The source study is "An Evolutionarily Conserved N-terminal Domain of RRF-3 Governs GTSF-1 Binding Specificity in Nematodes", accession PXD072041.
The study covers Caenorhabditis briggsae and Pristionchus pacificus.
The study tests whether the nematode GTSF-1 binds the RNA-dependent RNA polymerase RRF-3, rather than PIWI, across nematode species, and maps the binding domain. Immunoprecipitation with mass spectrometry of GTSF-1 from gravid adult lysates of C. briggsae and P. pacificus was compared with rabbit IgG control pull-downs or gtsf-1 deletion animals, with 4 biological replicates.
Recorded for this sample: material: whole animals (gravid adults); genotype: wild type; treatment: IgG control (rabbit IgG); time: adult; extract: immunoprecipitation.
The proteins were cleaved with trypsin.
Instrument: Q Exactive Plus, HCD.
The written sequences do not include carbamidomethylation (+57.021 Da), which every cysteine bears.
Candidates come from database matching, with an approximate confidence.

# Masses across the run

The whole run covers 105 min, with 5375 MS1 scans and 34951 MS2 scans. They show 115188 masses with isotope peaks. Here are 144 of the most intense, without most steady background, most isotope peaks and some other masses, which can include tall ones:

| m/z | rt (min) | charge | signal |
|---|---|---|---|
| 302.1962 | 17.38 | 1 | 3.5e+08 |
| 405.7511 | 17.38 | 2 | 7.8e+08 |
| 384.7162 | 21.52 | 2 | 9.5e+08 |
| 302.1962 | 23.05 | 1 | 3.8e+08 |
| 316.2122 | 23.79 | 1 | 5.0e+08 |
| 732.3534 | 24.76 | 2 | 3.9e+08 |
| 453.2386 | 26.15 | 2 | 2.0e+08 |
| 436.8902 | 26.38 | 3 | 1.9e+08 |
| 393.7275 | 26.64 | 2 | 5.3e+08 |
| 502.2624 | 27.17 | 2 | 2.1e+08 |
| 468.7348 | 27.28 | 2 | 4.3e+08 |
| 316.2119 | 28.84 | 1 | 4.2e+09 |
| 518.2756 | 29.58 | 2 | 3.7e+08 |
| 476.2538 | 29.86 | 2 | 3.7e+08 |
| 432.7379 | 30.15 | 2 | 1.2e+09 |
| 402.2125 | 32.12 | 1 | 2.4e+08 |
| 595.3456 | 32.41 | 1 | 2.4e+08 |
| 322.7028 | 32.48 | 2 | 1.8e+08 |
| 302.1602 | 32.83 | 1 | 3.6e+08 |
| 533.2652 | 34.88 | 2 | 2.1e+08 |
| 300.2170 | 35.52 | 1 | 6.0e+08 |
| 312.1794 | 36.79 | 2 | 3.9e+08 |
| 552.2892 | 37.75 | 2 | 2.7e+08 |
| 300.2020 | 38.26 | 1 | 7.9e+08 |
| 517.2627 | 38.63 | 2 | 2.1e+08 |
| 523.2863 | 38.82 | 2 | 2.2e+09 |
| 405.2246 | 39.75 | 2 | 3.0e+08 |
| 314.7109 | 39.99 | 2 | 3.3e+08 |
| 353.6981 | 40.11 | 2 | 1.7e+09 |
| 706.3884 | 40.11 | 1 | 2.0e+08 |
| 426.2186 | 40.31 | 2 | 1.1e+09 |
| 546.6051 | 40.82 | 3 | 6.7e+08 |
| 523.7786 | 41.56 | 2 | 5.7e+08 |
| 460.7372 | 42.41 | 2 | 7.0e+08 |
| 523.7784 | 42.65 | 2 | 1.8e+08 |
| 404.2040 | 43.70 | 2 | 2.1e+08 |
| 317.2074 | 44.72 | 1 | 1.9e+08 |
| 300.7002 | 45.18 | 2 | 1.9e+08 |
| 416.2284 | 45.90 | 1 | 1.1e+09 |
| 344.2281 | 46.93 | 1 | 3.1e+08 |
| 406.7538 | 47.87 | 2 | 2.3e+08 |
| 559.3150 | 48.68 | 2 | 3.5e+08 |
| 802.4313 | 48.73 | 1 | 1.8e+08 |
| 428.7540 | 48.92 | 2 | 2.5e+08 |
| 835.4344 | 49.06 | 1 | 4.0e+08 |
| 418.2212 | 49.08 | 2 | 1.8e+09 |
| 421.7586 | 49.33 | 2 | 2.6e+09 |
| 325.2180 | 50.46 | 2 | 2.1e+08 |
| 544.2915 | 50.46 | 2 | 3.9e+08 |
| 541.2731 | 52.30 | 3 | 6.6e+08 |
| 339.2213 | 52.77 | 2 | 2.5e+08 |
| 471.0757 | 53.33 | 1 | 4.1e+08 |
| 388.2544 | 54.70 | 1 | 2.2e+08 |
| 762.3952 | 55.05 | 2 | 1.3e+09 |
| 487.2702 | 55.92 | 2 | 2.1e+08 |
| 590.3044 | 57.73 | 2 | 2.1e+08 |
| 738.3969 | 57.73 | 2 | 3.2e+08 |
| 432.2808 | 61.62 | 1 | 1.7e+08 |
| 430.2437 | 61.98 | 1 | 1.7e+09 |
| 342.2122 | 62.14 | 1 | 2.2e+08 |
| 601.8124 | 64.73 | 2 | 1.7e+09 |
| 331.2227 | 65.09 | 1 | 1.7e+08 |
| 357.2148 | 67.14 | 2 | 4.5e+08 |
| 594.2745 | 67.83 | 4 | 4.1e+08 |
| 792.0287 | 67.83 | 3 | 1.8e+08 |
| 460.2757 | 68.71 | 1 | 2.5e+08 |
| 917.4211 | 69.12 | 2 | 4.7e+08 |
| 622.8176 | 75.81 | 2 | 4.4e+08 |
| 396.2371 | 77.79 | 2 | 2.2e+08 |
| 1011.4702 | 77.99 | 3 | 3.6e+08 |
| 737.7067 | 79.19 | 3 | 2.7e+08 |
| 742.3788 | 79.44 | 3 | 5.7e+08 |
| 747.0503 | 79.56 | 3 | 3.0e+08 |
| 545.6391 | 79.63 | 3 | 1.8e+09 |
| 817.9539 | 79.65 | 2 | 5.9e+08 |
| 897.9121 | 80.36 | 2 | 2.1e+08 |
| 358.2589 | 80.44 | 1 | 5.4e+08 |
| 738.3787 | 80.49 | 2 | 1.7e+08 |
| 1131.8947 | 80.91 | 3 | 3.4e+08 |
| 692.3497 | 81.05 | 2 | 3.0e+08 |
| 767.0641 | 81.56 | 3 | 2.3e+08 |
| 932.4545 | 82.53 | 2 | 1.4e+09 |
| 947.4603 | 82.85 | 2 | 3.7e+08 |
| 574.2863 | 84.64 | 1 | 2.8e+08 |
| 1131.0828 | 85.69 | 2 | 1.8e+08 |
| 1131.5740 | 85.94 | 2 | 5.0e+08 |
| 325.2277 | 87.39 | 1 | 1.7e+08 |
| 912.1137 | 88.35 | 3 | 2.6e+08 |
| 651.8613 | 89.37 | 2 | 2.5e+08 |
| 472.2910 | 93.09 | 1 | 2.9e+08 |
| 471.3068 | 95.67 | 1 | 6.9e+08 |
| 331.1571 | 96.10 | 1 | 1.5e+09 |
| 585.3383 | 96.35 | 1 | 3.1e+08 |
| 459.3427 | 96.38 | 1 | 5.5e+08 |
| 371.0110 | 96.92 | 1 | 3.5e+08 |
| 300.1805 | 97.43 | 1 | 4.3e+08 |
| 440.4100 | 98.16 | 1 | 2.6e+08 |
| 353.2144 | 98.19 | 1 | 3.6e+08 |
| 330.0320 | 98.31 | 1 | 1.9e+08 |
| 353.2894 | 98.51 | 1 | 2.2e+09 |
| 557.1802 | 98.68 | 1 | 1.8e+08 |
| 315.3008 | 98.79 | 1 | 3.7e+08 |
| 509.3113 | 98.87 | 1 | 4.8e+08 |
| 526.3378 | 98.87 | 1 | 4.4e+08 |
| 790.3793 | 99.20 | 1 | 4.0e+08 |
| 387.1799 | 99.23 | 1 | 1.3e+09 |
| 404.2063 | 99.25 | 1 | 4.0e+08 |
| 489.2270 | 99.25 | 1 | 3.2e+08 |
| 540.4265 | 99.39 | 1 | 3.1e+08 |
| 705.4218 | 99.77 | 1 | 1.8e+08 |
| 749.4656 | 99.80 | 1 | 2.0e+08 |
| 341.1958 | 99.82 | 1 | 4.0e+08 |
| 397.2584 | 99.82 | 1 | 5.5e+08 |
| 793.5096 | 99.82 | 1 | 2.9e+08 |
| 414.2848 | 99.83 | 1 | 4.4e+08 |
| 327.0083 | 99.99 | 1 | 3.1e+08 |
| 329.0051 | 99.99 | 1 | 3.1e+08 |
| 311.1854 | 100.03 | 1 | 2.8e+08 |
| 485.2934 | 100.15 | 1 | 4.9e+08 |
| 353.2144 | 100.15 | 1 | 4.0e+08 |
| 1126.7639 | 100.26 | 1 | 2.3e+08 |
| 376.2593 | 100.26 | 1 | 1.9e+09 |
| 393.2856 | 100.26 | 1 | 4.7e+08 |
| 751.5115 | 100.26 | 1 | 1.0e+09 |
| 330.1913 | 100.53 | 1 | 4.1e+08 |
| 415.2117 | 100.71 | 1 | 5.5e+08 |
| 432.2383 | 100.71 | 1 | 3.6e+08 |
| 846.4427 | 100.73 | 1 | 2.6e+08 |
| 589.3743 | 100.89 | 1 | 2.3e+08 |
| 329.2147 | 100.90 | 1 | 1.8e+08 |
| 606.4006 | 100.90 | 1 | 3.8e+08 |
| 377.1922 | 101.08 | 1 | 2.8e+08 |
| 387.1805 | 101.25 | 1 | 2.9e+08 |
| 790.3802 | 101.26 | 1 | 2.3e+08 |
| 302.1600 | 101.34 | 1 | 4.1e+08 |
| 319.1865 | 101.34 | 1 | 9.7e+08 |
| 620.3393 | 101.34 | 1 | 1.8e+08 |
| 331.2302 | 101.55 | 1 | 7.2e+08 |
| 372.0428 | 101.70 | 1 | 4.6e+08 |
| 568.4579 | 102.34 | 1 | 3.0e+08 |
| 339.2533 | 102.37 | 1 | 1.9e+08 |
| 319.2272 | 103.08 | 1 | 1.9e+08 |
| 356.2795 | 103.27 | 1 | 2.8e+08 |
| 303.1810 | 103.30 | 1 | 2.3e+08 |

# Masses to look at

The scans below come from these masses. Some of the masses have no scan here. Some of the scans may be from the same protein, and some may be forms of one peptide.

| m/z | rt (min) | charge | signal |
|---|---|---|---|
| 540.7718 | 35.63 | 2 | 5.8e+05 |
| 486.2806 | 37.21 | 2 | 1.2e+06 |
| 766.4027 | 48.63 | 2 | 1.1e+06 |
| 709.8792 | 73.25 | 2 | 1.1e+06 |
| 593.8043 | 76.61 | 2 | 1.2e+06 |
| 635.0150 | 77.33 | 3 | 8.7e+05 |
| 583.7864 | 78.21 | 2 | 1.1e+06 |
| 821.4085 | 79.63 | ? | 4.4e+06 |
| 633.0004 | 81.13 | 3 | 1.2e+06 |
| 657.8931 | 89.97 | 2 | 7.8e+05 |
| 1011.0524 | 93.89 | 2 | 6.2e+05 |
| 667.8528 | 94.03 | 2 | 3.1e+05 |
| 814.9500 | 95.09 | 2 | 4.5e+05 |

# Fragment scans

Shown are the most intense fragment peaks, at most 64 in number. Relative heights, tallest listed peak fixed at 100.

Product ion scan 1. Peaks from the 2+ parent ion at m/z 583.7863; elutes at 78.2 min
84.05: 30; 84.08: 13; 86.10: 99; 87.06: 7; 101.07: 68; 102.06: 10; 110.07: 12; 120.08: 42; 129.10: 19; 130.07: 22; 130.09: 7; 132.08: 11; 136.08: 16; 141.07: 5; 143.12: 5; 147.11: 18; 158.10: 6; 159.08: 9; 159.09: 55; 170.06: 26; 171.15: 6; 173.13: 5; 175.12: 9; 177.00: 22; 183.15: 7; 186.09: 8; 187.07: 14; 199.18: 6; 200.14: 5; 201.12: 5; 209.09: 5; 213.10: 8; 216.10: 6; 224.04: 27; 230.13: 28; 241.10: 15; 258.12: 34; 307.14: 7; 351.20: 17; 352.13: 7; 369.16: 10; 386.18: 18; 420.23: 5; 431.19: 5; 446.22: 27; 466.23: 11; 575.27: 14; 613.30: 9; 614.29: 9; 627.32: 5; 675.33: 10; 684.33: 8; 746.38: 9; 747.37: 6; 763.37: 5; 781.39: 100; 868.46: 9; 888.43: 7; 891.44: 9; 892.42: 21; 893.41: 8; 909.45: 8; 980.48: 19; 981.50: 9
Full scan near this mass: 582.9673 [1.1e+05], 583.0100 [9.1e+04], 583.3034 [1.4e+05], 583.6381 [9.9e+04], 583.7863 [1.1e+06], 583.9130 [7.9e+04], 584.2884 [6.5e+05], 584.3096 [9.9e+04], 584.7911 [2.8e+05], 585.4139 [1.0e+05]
Fragment assignments: 147.11 = y1 +K, 351.20 = y3 +GF, 466.23 = y4 +D, 613.30 = y5 +F, 684.33 = y6 +A, 781.39 = y7 +P, 909.45 = y8 +Q, 980.48 = y9 +A, 258.12 = b2 +WA, 386.18 = b3 +Q, 129.10 = y1-H2O, 130.09 = y1-NH3, 763.37 = y7-H2O, 891.44 = y8-H2O, 892.42 = y8-NH3, 446.22 = y8-H2O 2+, 369.16 = b3-NH3, 230.13 = a2, 575.27 = parent-NH3 2+, 431.19 = int PAFD, 84.05 = imm Q-NH3, 84.08 = imm K-NH3, 101.07 = imm Q, 120.08 = imm F, 159.09 = imm W
Likeliest peptide: WAQPAFDGFK
ID confidence: almost certain, 99%
Protein: U5 small nuclear ribonucleoprotein 200 kDa helicase (WBGene00276775, A0A8R1UUD4, Pristionchus pacificus)

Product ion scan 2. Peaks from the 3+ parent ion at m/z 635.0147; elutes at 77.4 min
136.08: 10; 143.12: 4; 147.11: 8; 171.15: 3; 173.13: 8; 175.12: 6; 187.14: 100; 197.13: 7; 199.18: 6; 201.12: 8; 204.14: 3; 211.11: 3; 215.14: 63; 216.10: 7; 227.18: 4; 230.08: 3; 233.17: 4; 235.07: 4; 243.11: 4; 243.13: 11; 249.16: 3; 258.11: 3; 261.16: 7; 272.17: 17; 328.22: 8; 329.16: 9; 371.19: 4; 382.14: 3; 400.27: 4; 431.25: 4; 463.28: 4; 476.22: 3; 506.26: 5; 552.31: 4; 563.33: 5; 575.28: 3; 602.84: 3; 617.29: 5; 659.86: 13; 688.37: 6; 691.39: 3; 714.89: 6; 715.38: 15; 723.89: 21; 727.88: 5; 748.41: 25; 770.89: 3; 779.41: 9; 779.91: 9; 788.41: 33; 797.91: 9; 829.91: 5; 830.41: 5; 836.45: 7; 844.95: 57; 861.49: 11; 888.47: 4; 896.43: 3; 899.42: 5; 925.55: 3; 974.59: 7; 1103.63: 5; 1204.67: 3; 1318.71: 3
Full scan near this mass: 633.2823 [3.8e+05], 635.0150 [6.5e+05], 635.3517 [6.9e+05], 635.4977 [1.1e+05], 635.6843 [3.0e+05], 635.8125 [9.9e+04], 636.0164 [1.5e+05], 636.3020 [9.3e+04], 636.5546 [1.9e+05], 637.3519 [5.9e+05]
Fragment assignments: 175.12 = y1 +R, 272.17 = y2 +P, 400.27 = y3 +K, 563.33 = y4 +Y, 691.39 = y5 +Q, 748.41 = y6 +G, 861.49 = y7 +L, 431.25 = y7 2+, 974.59 = y8 +L, 1103.63 = y9 +E, 552.31 = y9 2+, 1204.67 = y10 +T, 602.84 = y10 2+, 1318.71 = y11 +N, 659.86 = y11 2+, 723.89 = y12 2+ +Q, 788.41 = y13 2+ +E, 844.95 = y14 2+ +L, 215.14 = b2 +TL, 328.22 = b3 +L, 714.89 = y12-H2O 2+, 715.38 = y12-NH3 2+, 779.41 = y13-H2O 2+, 836.45 = y14-NH3 2+, 197.13 = b2-H2O, 187.14 = a2, 199.18 = int LL-CO, 216.10 = int NT, 227.18 = int LL, 243.11 = int QN, 243.13 = int LE, 258.11 = int EQ, 371.19 = int LEQ, 136.08 = imm Y, 779.91 = y13-H2O 2+ 13C
Likeliest peptide: TLLEQNTELLGQYKPR
ID confidence: almost certain, 99%
Protein: U5 small nuclear ribonucleoprotein 200 kDa helicase (WBGene00276775, A0A8R1UUD4, Pristionchus pacificus)

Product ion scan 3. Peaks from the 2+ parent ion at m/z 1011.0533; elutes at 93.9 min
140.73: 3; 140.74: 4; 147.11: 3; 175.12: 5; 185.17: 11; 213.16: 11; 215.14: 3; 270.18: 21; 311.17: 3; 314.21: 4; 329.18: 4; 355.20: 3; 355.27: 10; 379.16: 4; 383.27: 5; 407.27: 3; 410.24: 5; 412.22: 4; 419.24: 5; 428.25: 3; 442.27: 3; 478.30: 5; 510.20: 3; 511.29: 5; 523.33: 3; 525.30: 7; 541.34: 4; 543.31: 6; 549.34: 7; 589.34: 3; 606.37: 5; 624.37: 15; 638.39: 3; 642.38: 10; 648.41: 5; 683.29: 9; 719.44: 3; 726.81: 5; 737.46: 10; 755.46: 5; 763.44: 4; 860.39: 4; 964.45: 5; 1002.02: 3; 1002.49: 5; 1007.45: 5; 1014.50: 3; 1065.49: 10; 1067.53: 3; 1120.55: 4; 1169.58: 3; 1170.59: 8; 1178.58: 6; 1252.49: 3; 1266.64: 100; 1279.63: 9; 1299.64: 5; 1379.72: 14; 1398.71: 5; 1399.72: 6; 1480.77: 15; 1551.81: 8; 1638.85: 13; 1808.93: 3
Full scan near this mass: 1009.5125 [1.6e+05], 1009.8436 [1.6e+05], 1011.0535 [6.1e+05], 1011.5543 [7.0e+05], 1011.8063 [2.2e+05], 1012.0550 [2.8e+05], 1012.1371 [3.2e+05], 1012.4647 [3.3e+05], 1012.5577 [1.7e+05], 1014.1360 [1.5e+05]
Fragment assignments: 147.11 = y1 +K, 407.27 = y3 +FL, 478.30 = y4 +A, 549.34 = y5 +A, 648.41 = y6 +V, 763.44 = y7 +D, 1169.58 = y10 +NYE, 1266.64 = y11 +P, 1379.72 = y12 +L, 1480.77 = y13 +T, 1551.81 = y14 +A, 1638.85 = y15 +S, 1808.93 = y17 +GL, 213.16 = b2 +LV, 270.18 = b3 +G, 383.27 = b4 +L, 541.34 = b6 +SA, 642.38 = b7 +T, 755.46 = b8 +L, 523.33 = b6-H2O, 624.37 = b7-H2O, 737.46 = b8-H2O, 185.17 = a2, 355.27 = a4, 215.14 = int TL, 329.18 = int GLSA
Likeliest peptide: LVGLSATLPNYEDVAAFLK
ID confidence: almost certain, 99%
Protein: U5 small nuclear ribonucleoprotein 200 kDa helicase (WBGene00276775, A0A8R1UUD4, Pristionchus pacificus)
Further peaks fit a co-eluting peptide: TPQNSADCTYNLSSTLTLTSTQYNSHK [z=3] - 964.45 = y8, 1065.49 = y9, 1178.58 = y10, 1252.49 = b11, 1279.63 = y11

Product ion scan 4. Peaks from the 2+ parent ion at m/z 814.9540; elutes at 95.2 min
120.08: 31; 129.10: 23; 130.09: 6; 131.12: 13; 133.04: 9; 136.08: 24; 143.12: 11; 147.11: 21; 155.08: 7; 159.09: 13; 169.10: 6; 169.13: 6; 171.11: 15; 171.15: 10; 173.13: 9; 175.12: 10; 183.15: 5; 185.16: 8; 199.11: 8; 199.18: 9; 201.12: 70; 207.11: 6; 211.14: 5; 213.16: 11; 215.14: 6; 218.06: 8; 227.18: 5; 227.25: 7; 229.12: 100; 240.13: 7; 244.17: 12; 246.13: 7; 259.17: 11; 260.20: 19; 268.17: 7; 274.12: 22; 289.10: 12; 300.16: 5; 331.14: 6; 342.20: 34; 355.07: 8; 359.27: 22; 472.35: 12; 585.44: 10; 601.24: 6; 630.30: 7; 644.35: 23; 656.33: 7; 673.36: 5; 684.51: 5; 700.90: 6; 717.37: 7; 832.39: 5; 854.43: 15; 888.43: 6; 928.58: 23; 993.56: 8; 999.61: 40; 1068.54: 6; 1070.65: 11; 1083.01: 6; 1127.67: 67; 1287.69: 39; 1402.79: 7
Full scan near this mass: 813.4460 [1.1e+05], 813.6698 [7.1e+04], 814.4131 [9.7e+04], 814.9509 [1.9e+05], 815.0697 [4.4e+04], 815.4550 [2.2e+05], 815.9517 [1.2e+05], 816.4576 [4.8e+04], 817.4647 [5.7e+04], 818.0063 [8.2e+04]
Fragment assignments: 147.11 = y1 +K, 260.20 = y2 +L, 359.27 = y3 +V, 472.35 = y4 +I, 585.44 = y5 +L, 684.51 = y6 +V, 928.58 = y8 +DE, 999.61 = y9 +A, 1070.65 = y10 +A, 1127.67 = y11 +G, 1287.69 = y12 +C, 644.35 = y12 2+, 700.90 = y13 2+ +L, 229.12 = b2 +DI, 342.20 = b3 +L, 630.30 = b6 +CGA, 129.10 = y1-H2O, 130.09 = y1-NH3, 201.12 = a2, 185.16 = int VL-CO, 199.18 = int IL-CO, 213.16 = int VL, 218.06 = int CG, 227.18 = int IL, 246.13 = int LC-CO, 274.12 = int LC, 289.10 = int CGA, 331.14 = int LCG, 133.04 = imm C(cam)
Likeliest peptide: DILCGAADEVLIVLK
ID confidence: almost certain, 99%
Protein: U5 small nuclear ribonucleoprotein 200 kDa helicase (WBGene00276775, A0A8R1UUD4, Pristionchus pacificus)

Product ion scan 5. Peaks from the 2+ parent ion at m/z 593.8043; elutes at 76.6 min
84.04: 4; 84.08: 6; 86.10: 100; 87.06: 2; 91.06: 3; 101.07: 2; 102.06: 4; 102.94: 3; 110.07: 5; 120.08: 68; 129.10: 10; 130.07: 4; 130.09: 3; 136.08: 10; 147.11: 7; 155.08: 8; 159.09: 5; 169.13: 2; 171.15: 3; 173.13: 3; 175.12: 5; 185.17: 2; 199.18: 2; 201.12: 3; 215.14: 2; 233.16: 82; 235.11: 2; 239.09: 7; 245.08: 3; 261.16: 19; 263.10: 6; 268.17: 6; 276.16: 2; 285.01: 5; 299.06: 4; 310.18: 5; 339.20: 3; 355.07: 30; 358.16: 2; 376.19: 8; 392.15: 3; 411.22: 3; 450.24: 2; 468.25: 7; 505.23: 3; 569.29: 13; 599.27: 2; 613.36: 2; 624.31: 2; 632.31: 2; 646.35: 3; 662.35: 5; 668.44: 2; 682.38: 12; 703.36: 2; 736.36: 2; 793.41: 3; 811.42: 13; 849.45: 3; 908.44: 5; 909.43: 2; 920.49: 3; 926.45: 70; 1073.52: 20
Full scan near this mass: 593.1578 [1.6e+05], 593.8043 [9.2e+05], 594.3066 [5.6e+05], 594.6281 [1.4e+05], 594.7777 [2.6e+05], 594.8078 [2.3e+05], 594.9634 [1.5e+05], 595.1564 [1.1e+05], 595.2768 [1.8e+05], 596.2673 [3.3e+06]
Fragment assignments: 147.11 = y1 +K, 310.18 = y2 +Y, 411.22 = y3 +T, 468.25 = y4 +G, 569.29 = y5 +T, 682.38 = y6 +L, 811.42 = y7 +E, 926.45 = y8 +D, 1073.52 = y9 +F, 261.16 = b2 +LF, 376.19 = b3 +D, 505.23 = b4 +E, 129.10 = y1-H2O, 130.09 = y1-NH3, 450.24 = y4-H2O, 793.41 = y7-H2O, 908.44 = y8-H2O, 233.16 = a2, 215.14 = int LT, 235.11 = int FD-CO, 245.08 = int DE, 263.10 = int FD, 358.16 = int DEL, 392.15 = int FDE, 84.04 = imm E-H2O, 84.08 = imm K-NH3, 86.10 = imm L/I, 102.06 = imm E, 120.08 = imm F, 136.08 = imm Y
Likeliest peptide: LFDELTGTYK
ID confidence: almost certain, 99%
Protein: Serine/threonine protein phosphatase 2A regulatory subunit (WBGene00106565, A0A2A6BRM4, Pristionchus pacificus)

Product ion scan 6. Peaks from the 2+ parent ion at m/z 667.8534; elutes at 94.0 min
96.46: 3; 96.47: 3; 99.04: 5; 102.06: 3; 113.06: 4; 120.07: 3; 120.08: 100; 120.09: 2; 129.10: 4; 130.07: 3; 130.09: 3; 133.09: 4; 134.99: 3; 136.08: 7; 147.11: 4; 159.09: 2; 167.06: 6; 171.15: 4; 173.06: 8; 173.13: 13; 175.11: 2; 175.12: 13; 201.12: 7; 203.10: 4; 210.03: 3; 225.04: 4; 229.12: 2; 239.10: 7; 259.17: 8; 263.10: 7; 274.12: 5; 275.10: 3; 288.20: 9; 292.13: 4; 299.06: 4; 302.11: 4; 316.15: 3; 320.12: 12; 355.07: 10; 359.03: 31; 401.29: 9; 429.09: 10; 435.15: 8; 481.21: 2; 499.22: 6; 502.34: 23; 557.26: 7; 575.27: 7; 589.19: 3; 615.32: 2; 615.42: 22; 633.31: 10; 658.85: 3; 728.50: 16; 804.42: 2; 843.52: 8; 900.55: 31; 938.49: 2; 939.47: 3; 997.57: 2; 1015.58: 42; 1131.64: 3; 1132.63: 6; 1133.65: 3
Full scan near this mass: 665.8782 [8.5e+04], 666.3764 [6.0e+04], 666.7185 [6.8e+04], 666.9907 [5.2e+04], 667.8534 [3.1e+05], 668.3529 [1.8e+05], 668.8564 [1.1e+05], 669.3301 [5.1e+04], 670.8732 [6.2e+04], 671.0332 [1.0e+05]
Fragment assignments: 175.12 = y1 +R, 288.20 = y2 +L, 401.29 = y3 +L, 502.34 = y4 +T, 615.42 = y5 +L, 728.50 = y6 +L, 843.52 = y7 +D, 900.55 = y8 +G, 1015.58 = y9 +D, 173.06 = b2 +DG, 320.12 = b3 +F, 435.15 = b4 +D, 997.57 = y9-H2O, 302.11 = b3-H2O, 589.19 = b6-H2O, 292.13 = a3, 658.85 = parent-H2O 2+, 201.12 = int DL-CO, 229.12 = int DL, 263.10 = int FD, 120.08 = imm F
Likeliest peptide: DGFDGDLLTLLR
ID confidence: almost certain, 99%
Protein: DNA ligase (WBGene00101452, A0A2A6BZ89, Pristionchus pacificus)

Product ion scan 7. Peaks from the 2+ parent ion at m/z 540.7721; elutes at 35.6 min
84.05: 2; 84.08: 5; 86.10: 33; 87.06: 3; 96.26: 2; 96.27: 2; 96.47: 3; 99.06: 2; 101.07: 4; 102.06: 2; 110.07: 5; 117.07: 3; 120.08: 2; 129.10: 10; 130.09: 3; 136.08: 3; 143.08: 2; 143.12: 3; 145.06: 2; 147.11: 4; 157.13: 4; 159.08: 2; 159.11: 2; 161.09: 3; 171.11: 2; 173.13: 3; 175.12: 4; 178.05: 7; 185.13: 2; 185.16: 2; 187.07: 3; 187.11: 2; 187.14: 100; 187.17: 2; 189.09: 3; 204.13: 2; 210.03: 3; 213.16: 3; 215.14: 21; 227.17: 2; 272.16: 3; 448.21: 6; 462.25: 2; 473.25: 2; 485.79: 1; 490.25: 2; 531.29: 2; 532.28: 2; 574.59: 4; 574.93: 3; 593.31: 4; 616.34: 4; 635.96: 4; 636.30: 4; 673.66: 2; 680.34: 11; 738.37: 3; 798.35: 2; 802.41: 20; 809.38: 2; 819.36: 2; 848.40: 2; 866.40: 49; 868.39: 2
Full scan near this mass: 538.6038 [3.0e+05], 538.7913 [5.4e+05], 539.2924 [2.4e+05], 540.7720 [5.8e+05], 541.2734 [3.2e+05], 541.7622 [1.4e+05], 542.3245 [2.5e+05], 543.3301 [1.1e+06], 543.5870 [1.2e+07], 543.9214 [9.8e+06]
Fragment assignments: 175.12 = y1 +R, 593.31 = y5, 680.34 = y6 +S, 809.38 = y7 +E, 866.40 = y8 +G, 490.25 = y9 2+ +I, 215.14 = b2 +TI, 272.16 = b3 +G, 616.34 = y6-CH4SO, 802.41 = y8-CH4SO, 848.40 = y8-H2O, 187.14 = a2, 117.07 = int SG-CO, 143.12 = int IG-CO, 145.06 = int SG, 159.08 = int GT, 171.11 = int IG, 187.07 = int GE, 84.05 = imm E-H2O, 86.10 = imm L/I, 102.06 = imm E
Likeliest peptide: TIGESGTLM(+15.99)R
ID confidence: almost certain, 99%
Protein: DNA ligase (WBGene00101452, A0A2A6BZ89, Pristionchus pacificus)

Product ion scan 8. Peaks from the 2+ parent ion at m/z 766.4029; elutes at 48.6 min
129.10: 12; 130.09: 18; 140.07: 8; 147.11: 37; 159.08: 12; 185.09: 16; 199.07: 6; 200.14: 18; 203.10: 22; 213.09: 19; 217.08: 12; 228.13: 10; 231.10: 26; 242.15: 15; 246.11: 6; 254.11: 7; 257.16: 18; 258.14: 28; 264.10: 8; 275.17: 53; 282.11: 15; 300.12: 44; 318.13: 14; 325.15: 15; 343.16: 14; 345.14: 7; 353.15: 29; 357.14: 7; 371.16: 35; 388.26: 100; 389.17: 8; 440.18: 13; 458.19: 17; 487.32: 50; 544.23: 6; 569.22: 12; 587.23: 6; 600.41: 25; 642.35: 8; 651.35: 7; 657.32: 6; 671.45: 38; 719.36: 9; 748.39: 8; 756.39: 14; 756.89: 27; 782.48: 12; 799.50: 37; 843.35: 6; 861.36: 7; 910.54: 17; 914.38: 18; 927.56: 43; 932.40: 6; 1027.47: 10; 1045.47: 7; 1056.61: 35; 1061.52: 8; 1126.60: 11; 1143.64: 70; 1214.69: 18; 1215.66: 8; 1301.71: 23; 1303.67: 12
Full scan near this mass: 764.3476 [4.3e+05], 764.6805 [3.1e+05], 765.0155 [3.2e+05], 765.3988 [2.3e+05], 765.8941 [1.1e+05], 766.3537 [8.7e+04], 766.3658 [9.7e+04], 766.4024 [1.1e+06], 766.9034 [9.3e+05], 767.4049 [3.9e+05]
Fragment assignments: 147.11 = y1 +K, 275.17 = y2 +Q, 388.26 = y3 +I, 487.32 = y4 +V, 600.41 = y5 +L, 671.45 = y6 +A, 799.50 = y7 +Q, 927.56 = y8 +Q, 1056.61 = y9 +E, 1143.64 = y10 +S, 1301.71 = y12 +SA, 651.35 = y12 2+, 231.10 = b2 +ET, 318.13 = b3 +S, 389.17 = b4 +A, 861.36 = b8, 932.40 = b9 +A, 1045.47 = b10 +L, 129.10 = y1-H2O, 130.09 = y1-NH3, 257.16 = y2-H2O, 258.14 = y2-NH3, 782.48 = y7-NH3, 910.54 = y8-NH3, 642.35 = y12-H2O 2+, 213.09 = b2-H2O, 300.12 = b3-H2O, 371.16 = b4-H2O, 458.19 = b5-H2O, 587.23 = b6-H2O, 843.35 = b8-H2O, 914.38 = b9-H2O, 1027.47 = b10-H2O, 203.10 = a2, 159.08 = int SA, 199.07 = int SE-H2O, 217.08 = int SE, 242.15 = int IQ, 246.11 = int SAS, 345.14 = int SEQ
Likeliest peptide: ETSASEQQALVIQK
ID confidence: almost certain, 99%
Protein: Serine/threonine protein phosphatase 2A regulatory subunit (WBGene00106565, A0A2A6BRM4, Pristionchus pacificus)

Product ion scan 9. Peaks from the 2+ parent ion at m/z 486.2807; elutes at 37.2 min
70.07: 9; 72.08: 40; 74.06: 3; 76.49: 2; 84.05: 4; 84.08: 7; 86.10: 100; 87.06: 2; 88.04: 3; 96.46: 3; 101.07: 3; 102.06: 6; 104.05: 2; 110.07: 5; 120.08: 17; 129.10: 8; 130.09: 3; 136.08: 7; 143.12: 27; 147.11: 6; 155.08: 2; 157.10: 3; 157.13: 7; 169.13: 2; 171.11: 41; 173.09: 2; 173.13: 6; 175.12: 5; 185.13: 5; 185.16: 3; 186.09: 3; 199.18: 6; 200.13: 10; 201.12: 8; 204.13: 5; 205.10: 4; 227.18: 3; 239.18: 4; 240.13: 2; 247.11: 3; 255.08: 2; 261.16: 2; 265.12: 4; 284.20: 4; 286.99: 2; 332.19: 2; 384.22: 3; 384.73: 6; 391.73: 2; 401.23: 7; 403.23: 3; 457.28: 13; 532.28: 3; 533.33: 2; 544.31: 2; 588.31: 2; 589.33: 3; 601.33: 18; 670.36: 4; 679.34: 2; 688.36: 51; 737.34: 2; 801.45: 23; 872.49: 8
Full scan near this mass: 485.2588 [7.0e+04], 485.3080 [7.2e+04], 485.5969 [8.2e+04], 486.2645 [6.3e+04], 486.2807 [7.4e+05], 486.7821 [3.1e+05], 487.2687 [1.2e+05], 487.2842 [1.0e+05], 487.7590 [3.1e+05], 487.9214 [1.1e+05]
Fragment assignments: 147.11 = y1 +K, 204.13 = y2 +G, 457.28 = y5 +PGV, 544.31 = y6 +S, 601.33 = y7 +G, 688.36 = y8 +S, 801.45 = y9 +I, 401.23 = y9 2+, 872.49 = y10 +A, 171.11 = b2 +VA, 284.20 = b3 +I, 129.10 = y1-H2O, 130.09 = y1-NH3, 670.36 = y8-H2O, 143.12 = a2, 155.08 = int PG, 157.10 = int GV, 157.13 = int AI-CO, 173.13 = int IS-CO, 185.13 = int AI, 201.12 = int IS, 70.07 = imm P, 72.08 = imm V, 84.08 = imm K-NH3, 86.10 = imm L/I
Likeliest peptide: VAISGSPGVGK
ID confidence: almost certain, 99%
Protein: DNA ligase (WBGene00101452, A0A2A6BZ89, Pristionchus pacificus)

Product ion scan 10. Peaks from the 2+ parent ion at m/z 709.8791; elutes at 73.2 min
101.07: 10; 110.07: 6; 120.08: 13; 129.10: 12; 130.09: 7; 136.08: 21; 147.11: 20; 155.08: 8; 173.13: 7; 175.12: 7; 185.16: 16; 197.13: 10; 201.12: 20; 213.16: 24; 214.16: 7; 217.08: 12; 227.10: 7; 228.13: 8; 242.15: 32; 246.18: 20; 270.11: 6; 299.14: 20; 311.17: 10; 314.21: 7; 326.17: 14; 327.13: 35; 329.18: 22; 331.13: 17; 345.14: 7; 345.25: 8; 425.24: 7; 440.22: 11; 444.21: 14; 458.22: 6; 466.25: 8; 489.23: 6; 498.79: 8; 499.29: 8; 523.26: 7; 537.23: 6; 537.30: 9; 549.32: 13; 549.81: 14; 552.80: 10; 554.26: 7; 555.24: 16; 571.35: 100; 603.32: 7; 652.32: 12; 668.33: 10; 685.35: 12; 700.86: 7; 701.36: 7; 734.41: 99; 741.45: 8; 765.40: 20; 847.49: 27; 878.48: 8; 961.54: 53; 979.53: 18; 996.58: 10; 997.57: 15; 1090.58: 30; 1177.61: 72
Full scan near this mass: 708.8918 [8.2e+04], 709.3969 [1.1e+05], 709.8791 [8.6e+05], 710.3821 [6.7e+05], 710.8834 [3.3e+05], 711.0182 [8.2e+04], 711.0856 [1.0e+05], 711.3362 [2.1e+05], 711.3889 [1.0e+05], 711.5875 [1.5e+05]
Fragment assignments: 147.11 = y1 +K, 246.18 = y2 +V, 345.25 = y3 +V, 571.35 = y5 +PE, 734.41 = y6 +Y, 847.49 = y7 +I, 961.54 = y8 +N, 1090.58 = y9 +E, 1177.61 = y10 +S, 242.15 = b3 +GAI, 329.18 = b4 +S, 458.22 = b5 +E, 685.35 = b7 +NI, 129.10 = y1-H2O, 130.09 = y1-NH3, 311.17 = b4-H2O, 440.22 = b5-H2O, 554.26 = b6-H2O, 555.24 = b6-NH3, 668.33 = b7-NH3, 101.07 = a2, 214.16 = a3, 701.36 = parent-NH3 2+, 173.13 = int IS-CO, 201.12 = int IS, 217.08 = int SE, 227.10 = int PE, 228.13 = int NI, 326.17 = int PEV, 331.13 = int SEN, 425.24 = int PEVV, 444.21 = int ISEN, 489.23 = int YPEV, 136.08 = imm Y
Likeliest peptide: GAISENIYPEVVK
ID confidence: almost certain, 99%
Protein: Serine/threonine protein phosphatase 2A regulatory subunit (WBGene00106565, A0A2A6BRM4, Pristionchus pacificus)

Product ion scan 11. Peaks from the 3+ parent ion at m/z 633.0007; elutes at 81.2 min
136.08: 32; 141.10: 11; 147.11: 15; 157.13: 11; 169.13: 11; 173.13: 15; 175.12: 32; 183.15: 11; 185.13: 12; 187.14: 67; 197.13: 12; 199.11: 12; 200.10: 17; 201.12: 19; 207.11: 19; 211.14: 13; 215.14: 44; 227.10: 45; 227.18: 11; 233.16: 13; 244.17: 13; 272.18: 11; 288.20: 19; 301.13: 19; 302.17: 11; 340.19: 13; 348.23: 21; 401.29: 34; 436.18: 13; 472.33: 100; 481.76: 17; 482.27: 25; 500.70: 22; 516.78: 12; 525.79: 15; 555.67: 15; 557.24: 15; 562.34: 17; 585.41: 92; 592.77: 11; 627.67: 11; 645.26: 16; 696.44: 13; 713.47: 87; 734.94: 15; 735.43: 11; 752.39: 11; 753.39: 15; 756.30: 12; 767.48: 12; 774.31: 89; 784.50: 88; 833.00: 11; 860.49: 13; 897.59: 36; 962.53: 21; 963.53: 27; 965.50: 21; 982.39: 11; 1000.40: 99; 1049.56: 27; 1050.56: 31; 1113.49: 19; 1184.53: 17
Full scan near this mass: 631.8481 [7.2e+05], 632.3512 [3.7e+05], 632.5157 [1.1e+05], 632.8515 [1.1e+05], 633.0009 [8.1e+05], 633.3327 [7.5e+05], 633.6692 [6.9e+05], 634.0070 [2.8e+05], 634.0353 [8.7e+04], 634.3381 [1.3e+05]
Fragment assignments: 175.12 = y1 +R, 288.20 = y2 +I, 401.29 = y3 +L, 472.33 = y4 +A, 585.41 = y5 +L, 713.47 = y6 +Q, 784.50 = y7 +A, 897.59 = y8 +L, 562.34 = y10 2+ +PE, 301.13 = b2 +YH, 645.26 = b5 +TEN, 774.31 = b6 +E, 436.18 = b7 2+ +P, 1000.40 = b8 +E, 500.70 = b8 2+, 1113.49 = b9 +L, 557.24 = b9 2+, 1184.53 = b10 +A, 592.77 = b10 2+, 696.44 = y6-NH3, 767.48 = y7-NH3, 756.30 = b6-H2O, 982.39 = b8-H2O, 157.13 = int LA-CO, 185.13 = int LA, 199.11 = int EP-CO, 200.10 = int AQ, 227.10 = int EP, 227.18 = int LI, 340.19 = int PEL, 136.08 = imm Y
Likeliest peptide: YHTENEPELAQLALIR
ID confidence: almost certain, 99%
Protein: Serine/threonine protein phosphatase 2A regulatory subunit (WBGene00106565, A0A2A6BRM4, Pristionchus pacificus)

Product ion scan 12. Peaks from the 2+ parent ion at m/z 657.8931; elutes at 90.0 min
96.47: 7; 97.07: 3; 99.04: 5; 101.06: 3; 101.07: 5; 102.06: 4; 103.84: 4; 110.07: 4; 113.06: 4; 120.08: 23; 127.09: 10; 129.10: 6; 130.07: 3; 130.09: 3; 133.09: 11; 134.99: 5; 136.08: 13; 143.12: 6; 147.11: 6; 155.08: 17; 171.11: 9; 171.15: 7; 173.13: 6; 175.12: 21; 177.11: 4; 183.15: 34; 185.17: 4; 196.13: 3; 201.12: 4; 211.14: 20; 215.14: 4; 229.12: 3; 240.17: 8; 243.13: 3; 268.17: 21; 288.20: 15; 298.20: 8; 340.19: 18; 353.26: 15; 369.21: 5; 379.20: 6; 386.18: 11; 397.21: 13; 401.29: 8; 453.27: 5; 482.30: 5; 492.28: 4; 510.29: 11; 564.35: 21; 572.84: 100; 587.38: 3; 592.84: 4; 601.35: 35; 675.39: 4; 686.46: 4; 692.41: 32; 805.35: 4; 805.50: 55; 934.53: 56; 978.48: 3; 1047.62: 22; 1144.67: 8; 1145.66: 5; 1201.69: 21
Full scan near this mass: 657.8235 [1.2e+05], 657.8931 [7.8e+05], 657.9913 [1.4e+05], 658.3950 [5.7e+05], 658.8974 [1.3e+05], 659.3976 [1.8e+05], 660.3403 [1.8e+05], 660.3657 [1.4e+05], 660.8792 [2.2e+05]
Fragment assignments: 175.12 = y1 +R, 288.20 = y2 +L, 401.29 = y3 +L, 564.35 = y4 +Y, 692.41 = y5 +Q, 805.50 = y6 +L, 934.53 = y7 +E, 1047.62 = y8 +L, 1144.67 = y9 +P, 572.84 = y9 2+, 1201.69 = y10 +G, 601.35 = y10 2+, 171.11 = b2 +IG, 268.17 = b3 +P, 510.29 = b5 +LE, 675.39 = y5-NH3, 592.84 = y10-NH3 2+, 492.28 = b5-H2O, 143.12 = a2, 240.17 = a3, 482.30 = a5, 127.09 = int GP-CO, 155.08 = int GP, 183.15 = int PL-CO, 211.14 = int PL, 215.14 = int LE-CO, 243.13 = int LE, 340.19 = int PLE, 397.21 = int GPLE, 453.27 = int PLEL, 101.07 = imm Q, 102.06 = imm E, 136.08 = imm Y
Likeliest peptide: IGPLELQYLLR
ID confidence: almost certain, 99%
Protein: DNA ligase (WBGene00101452, A0A2A6BZ89, Pristionchus pacificus)

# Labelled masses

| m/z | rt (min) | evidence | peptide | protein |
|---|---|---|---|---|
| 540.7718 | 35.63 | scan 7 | TIGESGTLM(+15.99)R | DNA ligase (A0A2A6BZ89) |
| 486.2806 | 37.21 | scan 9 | VAISGSPGVGK | DNA ligase (A0A2A6BZ89) |
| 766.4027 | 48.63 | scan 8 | ETSASEQQALVIQK | Serine/threonine protein phosphatase 2A regulatory subunit (A0A2A6BRM4) |
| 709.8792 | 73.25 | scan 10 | GAISENIYPEVVK | Serine/threonine protein phosphatase 2A regulatory subunit (A0A2A6BRM4) |
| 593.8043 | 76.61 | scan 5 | LFDELTGTYK | Serine/threonine protein phosphatase 2A regulatory subunit (A0A2A6BRM4) |
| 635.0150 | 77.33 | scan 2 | TLLEQNTELLGQYKPR | U5 small nuclear ribonucleoprotein 200 kDa helicase (A0A8R1UUD4) |
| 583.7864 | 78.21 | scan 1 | WAQPAFDGFK | U5 small nuclear ribonucleoprotein 200 kDa helicase (A0A8R1UUD4) |
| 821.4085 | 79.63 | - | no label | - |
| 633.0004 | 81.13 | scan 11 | YHTENEPELAQLALIR | Serine/threonine protein phosphatase 2A regulatory subunit (A0A2A6BRM4) |
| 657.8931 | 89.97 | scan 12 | IGPLELQYLLR | DNA ligase (A0A2A6BZ89) |
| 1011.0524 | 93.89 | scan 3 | LVGLSATLPNYEDVAAFLK | U5 small nuclear ribonucleoprotein 200 kDa helicase (A0A8R1UUD4) |
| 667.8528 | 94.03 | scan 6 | DGFDGDLLTLLR | DNA ligase (A0A2A6BZ89) |
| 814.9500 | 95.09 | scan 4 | DILCGAADEVLIVLK | U5 small nuclear ribonucleoprotein 200 kDa helicase (A0A8R1UUD4) |

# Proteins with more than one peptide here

- Scans 1, 2, 3 and 4: 4 peptides of U5 small nuclear ribonucleoprotein 200 kDa helicase (WBGene00276775, A0A8R1UUD4, Pristionchus pacificus). These scans cover residues 98-113, 138-152, 480-489 and 658-676 of its 2158 residues.
- Scans 5, 8, 10 and 11: 4 peptides of Serine/threonine protein phosphatase 2A regulatory subunit (WBGene00106565, A0A2A6BRM4, Pristionchus pacificus). These scans cover residues 64-93, 132-144 and 468-477 of its 562 residues.
- Scans 6, 7, 9 and 12: 4 peptides of DNA ligase (WBGene00101452, A0A2A6BZ89, Pristionchus pacificus). These scans cover residues 1069-1079, 1272-1281, 1549-1560 and 1656-1666 of its 2189 residues.